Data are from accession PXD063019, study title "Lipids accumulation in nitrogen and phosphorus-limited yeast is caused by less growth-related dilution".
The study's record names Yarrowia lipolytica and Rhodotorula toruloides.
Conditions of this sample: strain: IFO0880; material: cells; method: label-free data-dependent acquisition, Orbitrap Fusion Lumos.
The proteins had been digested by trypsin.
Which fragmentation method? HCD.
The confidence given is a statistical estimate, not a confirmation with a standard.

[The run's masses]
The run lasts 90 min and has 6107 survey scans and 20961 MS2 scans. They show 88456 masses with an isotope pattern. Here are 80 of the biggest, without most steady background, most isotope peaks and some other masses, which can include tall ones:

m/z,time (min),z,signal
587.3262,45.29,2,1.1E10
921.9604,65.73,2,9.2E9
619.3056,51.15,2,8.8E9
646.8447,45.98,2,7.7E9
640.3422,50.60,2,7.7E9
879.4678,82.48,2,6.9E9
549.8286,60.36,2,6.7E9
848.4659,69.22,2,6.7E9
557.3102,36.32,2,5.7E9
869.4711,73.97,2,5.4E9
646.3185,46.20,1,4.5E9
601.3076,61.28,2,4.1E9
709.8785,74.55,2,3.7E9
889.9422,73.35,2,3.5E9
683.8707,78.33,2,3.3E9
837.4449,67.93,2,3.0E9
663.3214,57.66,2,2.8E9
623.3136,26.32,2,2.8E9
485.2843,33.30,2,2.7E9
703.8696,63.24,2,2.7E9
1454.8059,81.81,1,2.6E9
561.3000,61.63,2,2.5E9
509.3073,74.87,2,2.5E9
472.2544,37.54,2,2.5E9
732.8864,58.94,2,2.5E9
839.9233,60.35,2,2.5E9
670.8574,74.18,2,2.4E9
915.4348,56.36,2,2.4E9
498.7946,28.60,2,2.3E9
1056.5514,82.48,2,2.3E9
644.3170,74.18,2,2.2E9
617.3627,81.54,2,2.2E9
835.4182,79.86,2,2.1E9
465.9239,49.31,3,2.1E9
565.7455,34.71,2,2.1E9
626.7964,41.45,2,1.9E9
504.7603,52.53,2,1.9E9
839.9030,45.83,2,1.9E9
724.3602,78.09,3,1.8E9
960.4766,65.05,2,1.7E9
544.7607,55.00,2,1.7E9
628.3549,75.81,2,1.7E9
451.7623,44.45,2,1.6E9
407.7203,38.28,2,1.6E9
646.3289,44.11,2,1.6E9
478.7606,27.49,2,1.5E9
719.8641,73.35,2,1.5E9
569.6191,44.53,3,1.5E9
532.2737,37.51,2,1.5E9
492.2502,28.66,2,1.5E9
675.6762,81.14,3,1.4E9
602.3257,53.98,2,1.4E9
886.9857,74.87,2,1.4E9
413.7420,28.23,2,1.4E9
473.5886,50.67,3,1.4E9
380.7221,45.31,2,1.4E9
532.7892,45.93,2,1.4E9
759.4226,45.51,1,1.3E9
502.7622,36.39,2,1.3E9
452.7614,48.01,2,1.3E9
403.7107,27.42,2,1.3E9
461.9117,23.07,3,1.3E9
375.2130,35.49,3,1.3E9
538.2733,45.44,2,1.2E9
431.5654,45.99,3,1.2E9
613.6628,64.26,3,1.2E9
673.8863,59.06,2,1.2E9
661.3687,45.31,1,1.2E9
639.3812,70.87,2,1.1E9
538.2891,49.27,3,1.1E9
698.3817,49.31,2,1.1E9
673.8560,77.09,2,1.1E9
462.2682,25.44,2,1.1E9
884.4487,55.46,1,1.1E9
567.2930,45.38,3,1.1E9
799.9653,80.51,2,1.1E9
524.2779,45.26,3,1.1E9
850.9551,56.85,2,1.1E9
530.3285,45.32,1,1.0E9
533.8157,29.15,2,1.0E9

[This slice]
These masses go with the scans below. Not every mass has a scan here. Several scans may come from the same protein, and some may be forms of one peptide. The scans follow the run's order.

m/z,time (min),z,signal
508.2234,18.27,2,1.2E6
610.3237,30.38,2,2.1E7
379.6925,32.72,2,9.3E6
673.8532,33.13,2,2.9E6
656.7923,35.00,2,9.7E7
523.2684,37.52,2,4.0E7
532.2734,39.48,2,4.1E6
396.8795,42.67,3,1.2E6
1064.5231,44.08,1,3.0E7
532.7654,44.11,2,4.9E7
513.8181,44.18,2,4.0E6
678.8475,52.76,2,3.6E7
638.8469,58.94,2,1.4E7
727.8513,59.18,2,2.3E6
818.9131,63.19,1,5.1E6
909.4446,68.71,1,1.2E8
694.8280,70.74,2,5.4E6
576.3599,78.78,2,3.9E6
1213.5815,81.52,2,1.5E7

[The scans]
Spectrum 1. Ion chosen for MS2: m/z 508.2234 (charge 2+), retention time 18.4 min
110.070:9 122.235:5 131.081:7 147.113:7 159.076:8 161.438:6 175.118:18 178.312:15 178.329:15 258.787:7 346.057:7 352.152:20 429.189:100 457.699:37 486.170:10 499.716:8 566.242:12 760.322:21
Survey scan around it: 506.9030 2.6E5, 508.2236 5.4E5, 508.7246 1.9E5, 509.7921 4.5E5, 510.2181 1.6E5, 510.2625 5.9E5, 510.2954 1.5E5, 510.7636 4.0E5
Sequence: TGPGHC(nem)YR 0.99
Protein: RNA helicase (FGENESH: predicted gene_5.173, A0A0K3CDU6)
Fragment assignments:
* 110.070 = imm(H)
* 131.081 = a2
* 159.076 = b2
* 175.118 = y1
* 352.152 = y4(2+)
* 429.189 = y6(2+)
* 457.699 = y7(2+)
* 566.242 = y3
* 760.322 = y5

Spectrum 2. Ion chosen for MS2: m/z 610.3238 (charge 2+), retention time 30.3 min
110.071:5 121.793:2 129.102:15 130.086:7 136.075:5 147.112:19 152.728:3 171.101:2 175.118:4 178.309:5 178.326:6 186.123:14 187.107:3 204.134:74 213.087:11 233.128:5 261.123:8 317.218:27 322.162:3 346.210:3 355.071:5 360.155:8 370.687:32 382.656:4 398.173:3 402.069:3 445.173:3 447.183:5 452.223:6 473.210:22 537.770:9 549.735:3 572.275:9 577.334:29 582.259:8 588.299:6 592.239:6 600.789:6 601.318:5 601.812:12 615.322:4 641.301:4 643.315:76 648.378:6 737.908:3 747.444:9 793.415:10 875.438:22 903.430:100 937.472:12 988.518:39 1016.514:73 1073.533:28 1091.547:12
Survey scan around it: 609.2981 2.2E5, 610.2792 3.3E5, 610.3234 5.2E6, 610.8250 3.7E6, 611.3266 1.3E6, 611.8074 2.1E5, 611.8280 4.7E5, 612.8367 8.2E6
Sequence: RNSDVAPYIGK 0.99
Protein: RHTO0S22e02014g1_1 (RHTO0S_22e02014g, A0A061BGF8)
Fragment assignments:
* 129.102 = y1-H2O
* 130.086 = y1-NH3
* 136.075 = imm(Y)
* 147.112 = y1
* 186.123 = y2-H2O
* 187.107 = y2-NH3
* 204.134 = y2
* 233.128 = internal-PY-CO
* 261.123 = internal-PY
* 317.218 = y3
* 322.162 = b6(2+)
* 370.687 = b7(2+)
* 452.223 = b8(2+)
* 473.210 = b4
* 572.275 = b5
* 577.334 = y5
* 601.318 = parent-H2O(2+)
* 601.812 = parent-NH3(2+)
* 615.322 = a6
* 643.315 = b6
* 747.444 = y7
* 875.438 = a8
* 903.430 = b8
* 988.518 = a9
* 1016.514 = b9
* 1073.533 = b10

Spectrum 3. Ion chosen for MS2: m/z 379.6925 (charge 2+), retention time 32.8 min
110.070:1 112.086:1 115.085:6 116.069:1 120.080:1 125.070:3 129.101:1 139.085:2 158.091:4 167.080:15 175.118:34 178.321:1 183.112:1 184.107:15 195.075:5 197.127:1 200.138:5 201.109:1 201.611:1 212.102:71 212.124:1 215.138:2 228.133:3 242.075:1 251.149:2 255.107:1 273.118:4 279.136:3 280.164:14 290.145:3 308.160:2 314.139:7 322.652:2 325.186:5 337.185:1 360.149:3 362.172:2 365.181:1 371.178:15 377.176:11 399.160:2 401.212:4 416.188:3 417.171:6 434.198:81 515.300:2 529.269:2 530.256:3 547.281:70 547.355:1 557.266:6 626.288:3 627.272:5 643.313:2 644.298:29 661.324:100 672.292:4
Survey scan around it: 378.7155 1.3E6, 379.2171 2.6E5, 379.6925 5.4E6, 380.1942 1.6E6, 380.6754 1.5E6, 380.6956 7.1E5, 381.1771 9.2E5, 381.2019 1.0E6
Sequence: not identified

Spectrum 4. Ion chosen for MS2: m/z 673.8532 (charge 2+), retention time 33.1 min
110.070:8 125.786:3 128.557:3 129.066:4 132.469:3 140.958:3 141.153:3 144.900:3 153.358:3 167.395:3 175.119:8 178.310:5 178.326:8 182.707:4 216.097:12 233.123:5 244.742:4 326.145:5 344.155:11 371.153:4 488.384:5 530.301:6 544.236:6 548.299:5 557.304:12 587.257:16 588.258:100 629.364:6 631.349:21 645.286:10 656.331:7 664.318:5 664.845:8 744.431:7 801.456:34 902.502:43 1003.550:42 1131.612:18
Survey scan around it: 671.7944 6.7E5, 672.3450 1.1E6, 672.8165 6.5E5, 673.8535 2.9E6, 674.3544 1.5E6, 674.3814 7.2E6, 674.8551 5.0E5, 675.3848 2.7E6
Sequence: TNQTTGLTNQIR 0.99
Protein: BY PROTMAP: gi|342320670|gb|EGU12609.1| Proteophosphoglycan ppg4 [Rhodotorula glutinis ATCC 204091] (FGENESH: predicted gene_1.681, A0A0K3C8L8)
Fragment assignments:
* 175.119 = y1
* 216.097 = b2
* 326.145 = b3-H2O
* 344.155 = b3
* 530.301 = y4
* 557.304 = y10-H2O(2+)
* 631.349 = y5
* 664.845 = parent-H2O(2+)
* 744.431 = y6
* 801.456 = y7
* 902.502 = y8
* 1003.550 = y9
* 1131.612 = y10

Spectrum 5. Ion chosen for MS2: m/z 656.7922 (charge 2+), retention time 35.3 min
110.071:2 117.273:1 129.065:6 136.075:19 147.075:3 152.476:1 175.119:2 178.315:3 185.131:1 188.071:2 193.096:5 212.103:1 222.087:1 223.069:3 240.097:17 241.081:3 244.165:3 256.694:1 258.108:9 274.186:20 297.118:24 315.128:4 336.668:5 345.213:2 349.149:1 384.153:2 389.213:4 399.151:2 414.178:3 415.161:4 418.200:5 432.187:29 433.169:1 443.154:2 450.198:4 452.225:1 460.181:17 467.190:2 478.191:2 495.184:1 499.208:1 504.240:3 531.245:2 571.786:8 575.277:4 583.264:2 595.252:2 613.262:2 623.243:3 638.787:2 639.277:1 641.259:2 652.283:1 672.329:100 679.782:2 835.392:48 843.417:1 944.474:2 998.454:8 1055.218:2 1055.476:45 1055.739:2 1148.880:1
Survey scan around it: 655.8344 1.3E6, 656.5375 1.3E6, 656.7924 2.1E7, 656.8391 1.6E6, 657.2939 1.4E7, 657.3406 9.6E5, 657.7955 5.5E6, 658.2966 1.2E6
Sequence: EQGYYPADDVR 0.99
Protein: RHTO0S22e02014g1_1 (RHTO0S_22e02014g, A0A061BGF8)
Fragment assignments:
* 136.075 = imm(Y)
* 175.119 = y1
* 240.097 = b2-H2O
* 241.081 = b2-NH3
* 258.108 = b2
* 274.186 = y2
* 297.118 = b3-H2O
* 315.128 = b3
* 336.668 = y6(2+)
* 349.149 = internal-QGY
* 384.153 = internal-GYY
* 389.213 = y3
* 399.151 = internal-PADD
* 418.200 = y7(2+)
* 450.198 = a4
* 460.181 = b4-H2O
* 478.191 = b4
* 504.240 = y4
* 575.277 = y5
* 583.264 = y10-H2O(2+)
* 613.262 = a5
* 623.243 = b5-H2O
* 641.259 = b5
* 672.329 = y6
* 835.392 = y7
* 998.454 = y8
* 1055.476 = y9

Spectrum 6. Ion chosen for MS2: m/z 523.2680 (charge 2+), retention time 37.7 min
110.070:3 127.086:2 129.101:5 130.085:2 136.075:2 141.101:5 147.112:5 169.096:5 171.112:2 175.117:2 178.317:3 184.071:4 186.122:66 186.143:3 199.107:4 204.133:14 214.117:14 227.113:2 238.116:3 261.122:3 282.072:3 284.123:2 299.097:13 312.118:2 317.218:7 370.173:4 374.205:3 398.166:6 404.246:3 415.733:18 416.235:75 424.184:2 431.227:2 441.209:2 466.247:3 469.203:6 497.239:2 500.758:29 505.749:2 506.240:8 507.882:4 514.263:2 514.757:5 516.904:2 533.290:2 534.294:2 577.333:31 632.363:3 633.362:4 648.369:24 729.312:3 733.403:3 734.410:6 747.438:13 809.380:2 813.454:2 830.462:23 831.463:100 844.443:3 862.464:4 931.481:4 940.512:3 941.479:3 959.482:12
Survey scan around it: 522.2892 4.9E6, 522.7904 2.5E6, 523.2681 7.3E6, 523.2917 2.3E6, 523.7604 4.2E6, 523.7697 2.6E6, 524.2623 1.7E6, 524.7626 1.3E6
Against scan 2, this peptide measures about 174.11 Da lighter. Shared peaks include that scan's y1, y2, y3, y5 and y7. Shifted by that mass: scan 2's b4 to 299.097 (b3 here), b5 to 398.166 (b4 here), b6 to 469.203 (b5 here), b8 to 729.312 (b7 here).
Sequence: NS(-h2o)DVAPYIGK 0.90
Protein: RHTO0S22e02014g1_1 (RHTO0S_22e02014g, A0A061BGF8)
Fragment assignments:
* 129.101 = y1-H2O
* 130.085 = y1-NH3
* 136.075 = imm(Y)
* 147.112 = y1
* 184.071 = b2
* 186.122 = y2-H2O
* 204.133 = y2
* 282.072 = b3-NH3
* 284.123 = internal-S(-h2o)DV
* 299.097 = b3
* 317.218 = y3
* 370.173 = a4
* 374.205 = internal-PYI
* 398.166 = b4
* 431.227 = internal-VAPY
* 441.209 = a5
* 466.247 = y9(2+)
* 469.203 = b5
* 514.263 = parent-H2O(2+)
* 514.757 = parent-NH3(2+)
* 577.333 = y5
* 648.369 = y6
* 729.312 = b7
* 747.438 = y7
* 862.464 = y8
* 931.481 = y9

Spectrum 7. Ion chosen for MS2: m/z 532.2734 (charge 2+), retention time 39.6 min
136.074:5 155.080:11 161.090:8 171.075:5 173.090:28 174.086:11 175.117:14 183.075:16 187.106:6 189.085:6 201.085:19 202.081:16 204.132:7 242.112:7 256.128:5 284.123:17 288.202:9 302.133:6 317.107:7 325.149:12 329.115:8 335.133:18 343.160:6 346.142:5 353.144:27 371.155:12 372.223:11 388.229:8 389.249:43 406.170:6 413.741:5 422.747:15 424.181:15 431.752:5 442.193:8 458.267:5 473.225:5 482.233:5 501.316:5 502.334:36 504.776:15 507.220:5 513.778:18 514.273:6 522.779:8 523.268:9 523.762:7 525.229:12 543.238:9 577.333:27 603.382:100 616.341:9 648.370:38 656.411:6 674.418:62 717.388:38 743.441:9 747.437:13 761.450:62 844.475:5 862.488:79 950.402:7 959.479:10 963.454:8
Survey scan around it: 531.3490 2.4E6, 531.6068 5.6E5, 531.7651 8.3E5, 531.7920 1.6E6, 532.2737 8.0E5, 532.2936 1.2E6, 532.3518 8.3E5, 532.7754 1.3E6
Relative to scan 6, this peptide measures about 18.01 Da heavier. Shared peaks include scan 6's y2, y5, y6 and y7. Moved by the same mass: scan 6's b2 to 202.081, b3 to 317.107.
Sequence: NSDVAPYIGK 0.90
Protein: RHTO0S22e02014g1_1 (RHTO0S_22e02014g, A0A061BGF8)
Fragment assignments:
* 136.074 = imm(Y)
* 174.086 = a2
* 187.106 = y2-NH3
* 202.081 = b2
* 204.132 = y2
* 317.107 = b3
* 523.268 = parent-H2O(2+)
* 523.762 = parent-NH3(2+)
* 577.333 = y5
* 648.370 = y6
* 747.437 = y7
Another precursor seems to contribute: EATSATITLR [z=2] - y1 175.117, b2 201.085, y2 288.202, b3 302.133, y3 389.249, y4 502.334, y5 603.382, y6 674.418, y7 761.450

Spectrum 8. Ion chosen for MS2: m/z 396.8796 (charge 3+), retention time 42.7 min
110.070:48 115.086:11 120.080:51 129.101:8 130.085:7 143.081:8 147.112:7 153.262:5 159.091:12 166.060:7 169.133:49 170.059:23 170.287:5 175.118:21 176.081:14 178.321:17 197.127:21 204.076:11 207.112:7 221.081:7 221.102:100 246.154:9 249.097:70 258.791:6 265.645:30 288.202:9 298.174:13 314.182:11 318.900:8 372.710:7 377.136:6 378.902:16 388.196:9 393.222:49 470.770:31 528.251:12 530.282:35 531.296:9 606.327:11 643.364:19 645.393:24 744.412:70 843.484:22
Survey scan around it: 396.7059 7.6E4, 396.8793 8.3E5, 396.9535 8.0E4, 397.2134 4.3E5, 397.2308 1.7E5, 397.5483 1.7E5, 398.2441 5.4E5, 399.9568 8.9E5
Sequence: (pyro)-QHPVTLHFAR 0.99
Protein: RNA helicase (FGENESH: predicted gene_5.173, A0A0K3CDU6)
Fragment assignments:
* 110.070 = imm(H)
* 120.080 = imm(F)
* 169.133 = internal-PV-CO
* 175.118 = y1
* 197.127 = internal-PV
* 221.102 = a2
* 246.154 = y2
* 249.097 = b2
* 265.645 = y4(2+)
* 298.174 = internal-PVT
* 314.182 = y8(3+)
* 372.710 = y6(2+)
* 393.222 = y3
* 470.770 = y8(2+)
* 528.251 = b5-H2O
* 530.282 = y4
* 643.364 = y5
* 744.412 = y6
* 843.484 = y7

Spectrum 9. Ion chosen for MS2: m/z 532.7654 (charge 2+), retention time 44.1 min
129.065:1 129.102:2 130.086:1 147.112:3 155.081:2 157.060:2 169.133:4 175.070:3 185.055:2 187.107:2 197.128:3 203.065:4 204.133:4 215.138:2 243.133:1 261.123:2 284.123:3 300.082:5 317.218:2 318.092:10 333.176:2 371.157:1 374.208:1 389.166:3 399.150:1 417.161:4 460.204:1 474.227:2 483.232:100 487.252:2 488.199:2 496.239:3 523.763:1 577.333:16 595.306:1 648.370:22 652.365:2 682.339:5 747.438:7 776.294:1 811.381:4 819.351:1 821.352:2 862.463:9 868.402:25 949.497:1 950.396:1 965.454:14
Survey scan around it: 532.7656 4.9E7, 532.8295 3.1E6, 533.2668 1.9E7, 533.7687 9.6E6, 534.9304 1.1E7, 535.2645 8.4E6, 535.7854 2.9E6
Against scan 7, the neutral mass is about 0.98 Da heavier. The peaks in common include that scan's y2, y5, y6 and y7. Shifted by that mass: that scan's b2 to 203.065, b3 to 318.092.
Sequence: N(deam)SDVAPYIGK 0.99
Protein: RHTO0S22e02014g1_1 (RHTO0S_22e02014g, A0A061BGF8)
Fragment assignments:
* 129.102 = y1-H2O
* 130.086 = y1-NH3
* 147.112 = y1
* 175.070 = a2
* 185.055 = b2-H2O
* 187.107 = y2-NH3
* 203.065 = b2
* 204.133 = y2
* 300.082 = b3-H2O
* 317.218 = y3
* 318.092 = b3
* 374.208 = internal-PYI
* 389.166 = a4
* 399.150 = b4-H2O
* 417.161 = b4
* 460.204 = a5
* 488.199 = b5
* 523.763 = parent-H2O(2+)
* 577.333 = y5
* 648.370 = y6
* 747.438 = y7
* 862.463 = y8
* 949.497 = y9

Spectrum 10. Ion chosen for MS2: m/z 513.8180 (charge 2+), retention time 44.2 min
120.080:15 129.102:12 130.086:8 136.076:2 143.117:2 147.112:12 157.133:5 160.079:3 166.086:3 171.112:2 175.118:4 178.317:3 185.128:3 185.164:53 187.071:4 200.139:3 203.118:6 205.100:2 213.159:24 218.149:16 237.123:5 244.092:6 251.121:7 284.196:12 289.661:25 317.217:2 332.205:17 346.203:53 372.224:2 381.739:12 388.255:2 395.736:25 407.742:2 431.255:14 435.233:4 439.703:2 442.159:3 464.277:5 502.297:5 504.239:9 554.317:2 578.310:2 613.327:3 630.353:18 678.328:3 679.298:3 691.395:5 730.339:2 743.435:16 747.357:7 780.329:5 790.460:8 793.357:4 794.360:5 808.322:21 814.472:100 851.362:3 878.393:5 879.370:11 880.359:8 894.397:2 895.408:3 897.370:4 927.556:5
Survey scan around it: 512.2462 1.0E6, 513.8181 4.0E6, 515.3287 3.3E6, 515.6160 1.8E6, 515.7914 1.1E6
Sequence: VIAIQNAGIK 0.99
Protein: RHTO0S09e00342g1_1 (RHTO0S_09e00342g, A0A061B2I6)
Fragment assignments:
* 129.102 = y1-H2O
* 130.086 = y1-NH3
* 143.117 = internal-GI-CO
* 147.112 = y1
* 157.133 = internal-IA-CO
* 171.112 = internal-GI
* 185.128 = internal-IA
* 185.164 = a2
* 213.159 = b2
* 284.196 = b3
* 317.217 = y3
* 372.224 = y7(2+)
* 388.255 = y4
* 407.742 = y8(2+)
* 464.277 = y9(2+)
* 502.297 = y5
* 613.327 = y6-NH3
* 630.353 = y6
* 743.435 = y7
* 814.472 = y8
* 927.556 = y9

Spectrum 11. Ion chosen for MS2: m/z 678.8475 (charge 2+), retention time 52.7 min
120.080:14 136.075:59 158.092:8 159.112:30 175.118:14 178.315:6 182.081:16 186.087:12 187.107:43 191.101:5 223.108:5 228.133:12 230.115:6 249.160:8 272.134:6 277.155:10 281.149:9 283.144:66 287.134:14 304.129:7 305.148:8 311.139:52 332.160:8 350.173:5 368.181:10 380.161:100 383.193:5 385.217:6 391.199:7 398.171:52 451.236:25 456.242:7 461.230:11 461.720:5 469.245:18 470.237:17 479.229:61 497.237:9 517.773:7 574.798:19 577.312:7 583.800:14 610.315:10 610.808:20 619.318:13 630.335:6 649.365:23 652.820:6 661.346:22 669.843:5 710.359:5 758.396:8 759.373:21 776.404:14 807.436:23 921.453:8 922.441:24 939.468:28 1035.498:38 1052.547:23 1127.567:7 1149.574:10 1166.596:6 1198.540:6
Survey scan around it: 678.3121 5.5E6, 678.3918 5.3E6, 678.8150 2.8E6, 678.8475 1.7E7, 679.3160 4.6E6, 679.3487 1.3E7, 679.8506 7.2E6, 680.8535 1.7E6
Sequence: QTPHLAQYLNAT 0.99
Protein: RHTO0S22e02014g1_1 (RHTO0S_22e02014g, A0A061BGF8)
Fragment assignments:
* 136.075 = imm(Y)
* 191.101 = y2
* 230.115 = b2
* 287.134 = y3-H2O
* 305.148 = y3
* 391.199 = internal-YLN
* 461.230 = b8-H2O(2+)
* 461.720 = b8-NH3(2+)
* 470.237 = b8(2+)
* 517.773 = b9-H2O(2+)
* 574.798 = b10-H2O(2+)
* 577.312 = b5
* 583.800 = b10(2+)
* 610.315 = b11-H2O(2+)
* 610.808 = b11-NH3(2+)
* 619.318 = b11(2+)
* 630.335 = b6-H2O
* 669.843 = parent-H2O(2+)
* 710.359 = internal-PHLAQY
* 758.396 = b7-H2O
* 759.373 = b7-NH3
* 776.404 = b7
* 921.453 = b8-H2O
* 922.441 = b8-NH3
* 939.468 = b8
* 1052.547 = b9
* 1127.567 = y10
* 1149.574 = b10-NH3
* 1166.596 = b10

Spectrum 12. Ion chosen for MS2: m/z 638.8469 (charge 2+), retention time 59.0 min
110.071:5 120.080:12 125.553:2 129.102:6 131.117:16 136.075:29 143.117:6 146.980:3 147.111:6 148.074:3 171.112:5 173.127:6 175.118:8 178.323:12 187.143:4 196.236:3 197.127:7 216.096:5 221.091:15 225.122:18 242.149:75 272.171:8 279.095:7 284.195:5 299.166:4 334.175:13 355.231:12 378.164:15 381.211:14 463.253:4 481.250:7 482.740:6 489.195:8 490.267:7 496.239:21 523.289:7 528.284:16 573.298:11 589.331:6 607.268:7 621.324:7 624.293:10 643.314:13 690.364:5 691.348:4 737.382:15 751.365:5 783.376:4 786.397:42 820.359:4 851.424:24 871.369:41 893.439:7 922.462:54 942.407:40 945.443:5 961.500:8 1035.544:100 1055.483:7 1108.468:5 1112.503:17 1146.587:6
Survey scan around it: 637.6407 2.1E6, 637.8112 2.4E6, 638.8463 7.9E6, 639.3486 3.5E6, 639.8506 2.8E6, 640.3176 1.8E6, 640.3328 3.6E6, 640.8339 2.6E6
Sequence: LQIANLQN(deam)SFK 0.99
Protein: BY PROTMAP: gi|342320670|gb|EGU12609.1| Proteophosphoglycan ppg4 [Rhodotorula glutinis ATCC 204091] (FGENESH: predicted gene_1.681, A0A0K3C8L8)
Fragment assignments:
* 120.080 = imm(F)
* 129.102 = y1-H2O
* 147.111 = y1
* 225.122 = b2-NH3
* 242.149 = b2
* 355.231 = b3
* 381.211 = y3
* 496.239 = y4
* 523.289 = b5-NH3
* 573.298 = y10-H2O(2+)
* 607.268 = y5-NH3
* 624.293 = y5
* 737.382 = y6
* 851.424 = y7
* 922.462 = y8
* 1035.544 = y9
* 1146.587 = y10-NH3

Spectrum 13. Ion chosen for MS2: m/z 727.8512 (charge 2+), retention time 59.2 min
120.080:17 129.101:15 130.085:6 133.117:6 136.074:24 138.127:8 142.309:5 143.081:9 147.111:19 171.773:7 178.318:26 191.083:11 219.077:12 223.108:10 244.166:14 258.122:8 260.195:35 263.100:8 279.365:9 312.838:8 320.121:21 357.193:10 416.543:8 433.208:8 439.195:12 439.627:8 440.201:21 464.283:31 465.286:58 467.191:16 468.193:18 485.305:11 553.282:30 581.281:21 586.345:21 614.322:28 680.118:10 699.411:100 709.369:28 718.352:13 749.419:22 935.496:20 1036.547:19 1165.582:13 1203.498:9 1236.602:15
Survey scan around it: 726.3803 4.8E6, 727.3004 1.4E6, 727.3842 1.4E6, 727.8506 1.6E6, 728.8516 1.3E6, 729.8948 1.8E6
Sequence: SMAETWYTGPIAK 0.99
Protein: BY PROTMAP: gi|647399367|emb|CDR43988.1| RHTO0S08e09032g1_1 [Rhodosporidium toruloides] (FGENESH: predicted gene_5.617, A0A0K3CJ42)
Fragment assignments:
* 129.101 = y1-H2O
* 130.085 = y1-NH3
* 136.074 = imm(Y)
* 147.111 = y1
* 191.083 = a2
* 219.077 = b2
* 485.305 = y5
* 586.345 = y6
* 749.419 = y7
* 935.496 = y8
* 1036.547 = y9
* 1165.582 = y10
* 1236.602 = y11

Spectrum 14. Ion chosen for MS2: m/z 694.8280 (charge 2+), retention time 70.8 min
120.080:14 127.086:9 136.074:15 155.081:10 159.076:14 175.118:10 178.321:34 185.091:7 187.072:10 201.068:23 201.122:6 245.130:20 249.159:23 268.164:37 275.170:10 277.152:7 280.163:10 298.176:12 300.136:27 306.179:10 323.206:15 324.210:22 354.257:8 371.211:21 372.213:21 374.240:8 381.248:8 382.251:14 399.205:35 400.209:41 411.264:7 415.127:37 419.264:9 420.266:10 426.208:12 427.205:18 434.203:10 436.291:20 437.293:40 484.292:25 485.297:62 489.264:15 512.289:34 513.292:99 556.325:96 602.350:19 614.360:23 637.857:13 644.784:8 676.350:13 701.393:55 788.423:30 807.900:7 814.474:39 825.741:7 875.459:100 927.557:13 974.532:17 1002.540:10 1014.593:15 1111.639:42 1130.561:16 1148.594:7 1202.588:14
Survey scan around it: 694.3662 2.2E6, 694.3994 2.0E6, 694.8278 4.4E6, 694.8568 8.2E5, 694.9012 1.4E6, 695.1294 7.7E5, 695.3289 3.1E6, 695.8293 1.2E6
Sequence: GEC(nem)VSWIDVAGK 0.99
Protein: BY PROTMAP: gi|342320670|gb|EGU12609.1| Proteophosphoglycan ppg4 [Rhodotorula glutinis ATCC 204091] (FGENESH: predicted gene_1.681, A0A0K3C8L8)
Fragment assignments:
* 159.076 = a2
* 187.072 = b2
* 275.170 = y3
* 374.240 = y4
* 415.127 = b3
* 489.264 = y5
* 602.350 = y6
* 788.423 = y7
* 875.459 = y8
* 974.532 = y9
* 1202.588 = y10

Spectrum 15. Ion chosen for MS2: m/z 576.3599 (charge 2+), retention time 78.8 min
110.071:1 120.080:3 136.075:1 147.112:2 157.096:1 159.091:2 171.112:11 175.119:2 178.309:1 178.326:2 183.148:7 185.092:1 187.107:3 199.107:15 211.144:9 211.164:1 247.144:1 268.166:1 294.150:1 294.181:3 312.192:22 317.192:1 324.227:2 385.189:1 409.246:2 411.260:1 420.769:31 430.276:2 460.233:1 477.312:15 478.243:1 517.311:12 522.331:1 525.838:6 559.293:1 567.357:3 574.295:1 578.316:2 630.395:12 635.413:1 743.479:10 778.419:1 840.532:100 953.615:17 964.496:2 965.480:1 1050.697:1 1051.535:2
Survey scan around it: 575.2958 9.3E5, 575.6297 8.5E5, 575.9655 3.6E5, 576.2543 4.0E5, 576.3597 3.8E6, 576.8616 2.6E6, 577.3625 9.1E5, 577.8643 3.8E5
Sequence: TPLPLISLAAR 0.99
Protein: RHTO0S07e05446g1_1 (RHTO0S_07e05446g, A0A061B097)
Fragment assignments:
* 171.112 = a2
* 175.119 = y1
* 183.148 = internal-PL-CO
* 199.107 = b2
* 211.144 = internal-PL
* 294.181 = b3-H2O
* 312.192 = b3
* 317.192 = y3
* 324.227 = internal-LPL
* 409.246 = b4
* 411.260 = internal-PLIS
* 420.769 = y8(2+)
* 430.276 = y4
* 477.312 = y9(2+)
* 517.311 = y5
* 522.331 = b5
* 525.838 = y10(2+)
* 567.357 = parent-H2O(2+)
* 630.395 = y6
* 635.413 = b6
* 743.479 = y7
* 840.532 = y8
* 953.615 = y9

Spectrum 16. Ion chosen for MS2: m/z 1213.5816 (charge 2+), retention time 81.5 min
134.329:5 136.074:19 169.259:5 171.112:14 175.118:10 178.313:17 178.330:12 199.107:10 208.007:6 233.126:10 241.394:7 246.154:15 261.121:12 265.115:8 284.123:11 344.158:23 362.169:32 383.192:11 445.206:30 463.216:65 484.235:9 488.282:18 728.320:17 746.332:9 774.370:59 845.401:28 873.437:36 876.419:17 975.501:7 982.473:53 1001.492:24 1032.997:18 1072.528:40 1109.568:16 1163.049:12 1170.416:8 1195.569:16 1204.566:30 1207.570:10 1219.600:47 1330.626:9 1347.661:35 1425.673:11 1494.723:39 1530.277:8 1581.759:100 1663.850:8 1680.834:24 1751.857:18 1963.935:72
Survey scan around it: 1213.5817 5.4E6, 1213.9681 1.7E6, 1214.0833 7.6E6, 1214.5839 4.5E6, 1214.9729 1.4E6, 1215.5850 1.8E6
Sequence: TPYTPDAVSFQFAQVGNDLEAR 0.99
Protein: RHTO0S19e01178g1_1 (RHTO0S_19e01178g, A0A061BNL2)
Fragment assignments:
* 136.074 = imm(Y)
* 171.112 = a2
* 175.118 = y1
* 199.107 = b2
* 233.126 = internal-PY-CO
* 246.154 = y2
* 261.121 = internal-PY
* 265.115 = internal-YT
* 284.123 = internal-PDA
* 344.158 = b3-H2O
* 362.169 = b3
* 383.192 = internal-PDAV
* 445.206 = b4-H2O
* 463.216 = b4
* 488.282 = y4
* 728.320 = b7-H2O
* 746.332 = b7
* 774.370 = y7
* 845.401 = b8
* 873.437 = y8
* 982.473 = y18(2+)
* 1001.492 = y9
* 1032.997 = y19(2+)
* 1072.528 = y10
* 1163.049 = y21(2+)
* 1204.566 = parent-H2O(2+)
* 1207.570 = b11
* 1219.600 = y11
* 1330.626 = y12-NH3
* 1347.661 = y12
* 1425.673 = b13
* 1494.723 = y13
* 1581.759 = y14
* 1680.834 = y15
* 1751.857 = y16
* 1963.935 = y18

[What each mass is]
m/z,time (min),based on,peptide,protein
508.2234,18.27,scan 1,TGPGHC(nem)YR,RNA helicase (A0A0K3CDU6)
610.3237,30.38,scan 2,RNSDVAPYIGK,RHTO0S22e02014g1_1 (A0A061BGF8)
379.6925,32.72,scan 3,unknown,-
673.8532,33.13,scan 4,TNQTTGLTNQIR,BY PROTMAP: gi|342320670|gb|EGU12609.1| Proteophosphoglycan ppg4 [Rhodotorula glutinis ATCC 204091] (A0A0K3C8L8)
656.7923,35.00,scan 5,EQGYYPADDVR,RHTO0S22e02014g1_1 (A0A061BGF8)
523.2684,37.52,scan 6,NS(-h2o)DVAPYIGK,RHTO0S22e02014g1_1 (A0A061BGF8)
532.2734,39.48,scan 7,NSDVAPYIGK,RHTO0S22e02014g1_1 (A0A061BGF8)
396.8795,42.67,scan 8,(pyro)-QHPVTLHFAR,RNA helicase (A0A0K3CDU6)
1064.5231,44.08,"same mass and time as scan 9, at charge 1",N(deam)SDVAPYIGK,RHTO0S22e02014g1_1 (A0A061BGF8)
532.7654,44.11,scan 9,N(deam)SDVAPYIGK,RHTO0S22e02014g1_1 (A0A061BGF8)
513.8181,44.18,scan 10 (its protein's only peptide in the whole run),VIAIQNAGIK,RHTO0S09e00342g1_1 (A0A061B2I6) (rests on one peptide)
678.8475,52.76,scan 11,QTPHLAQYLNAT,RHTO0S22e02014g1_1 (A0A061BGF8)
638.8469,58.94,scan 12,LQIANLQN(deam)SFK,BY PROTMAP: gi|342320670|gb|EGU12609.1| Proteophosphoglycan ppg4 [Rhodotorula glutinis ATCC 204091] (A0A0K3C8L8)
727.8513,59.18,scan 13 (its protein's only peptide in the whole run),SMAETWYTGPIAK,BY PROTMAP: gi|647399367|emb|CDR43988.1| RHTO0S08e09032g1_1 [Rhodosporidium toruloides] (A0A0K3CJ42) (rests on one peptide)
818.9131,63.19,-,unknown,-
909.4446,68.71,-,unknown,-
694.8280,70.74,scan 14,GEC(nem)VSWIDVAGK,BY PROTMAP: gi|342320670|gb|EGU12609.1| Proteophosphoglycan ppg4 [Rhodotorula glutinis ATCC 204091] (A0A0K3C8L8)
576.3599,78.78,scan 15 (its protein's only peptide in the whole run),TPLPLISLAAR,RHTO0S07e05446g1_1 (A0A061B097) (rests on one peptide)
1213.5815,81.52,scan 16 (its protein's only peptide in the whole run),TPYTPDAVSFQFAQVGNDLEAR,RHTO0S19e01178g1_1 (A0A061BNL2) (rests on one peptide)

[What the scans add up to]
- Scans 1 and 8: 2 peptides of RNA helicase (FGENESH: predicted gene_5.173, A0A0K3CDU6). These scans cover residues 664-673 and 918-925 of its 1341 residues.
- Scans 2, 5, 6, 7, 9 and 11: 4 peptides of RHTO0S22e02014g1_1 (RHTO0S_22e02014g, A0A061BGF8). These scans cover residues 3-13, 44-54 and 191-202 of its 216 residues.
- Scans 4, 12 and 14: 3 peptides of BY PROTMAP: gi|342320670|gb|EGU12609.1| Proteophosphoglycan ppg4 [Rhodotorula glutinis ATCC 204091] (FGENESH: predicted gene_1.681, A0A0K3C8L8). These scans cover residues 180-191, 216-226 and 461-472 of its 1120 residues.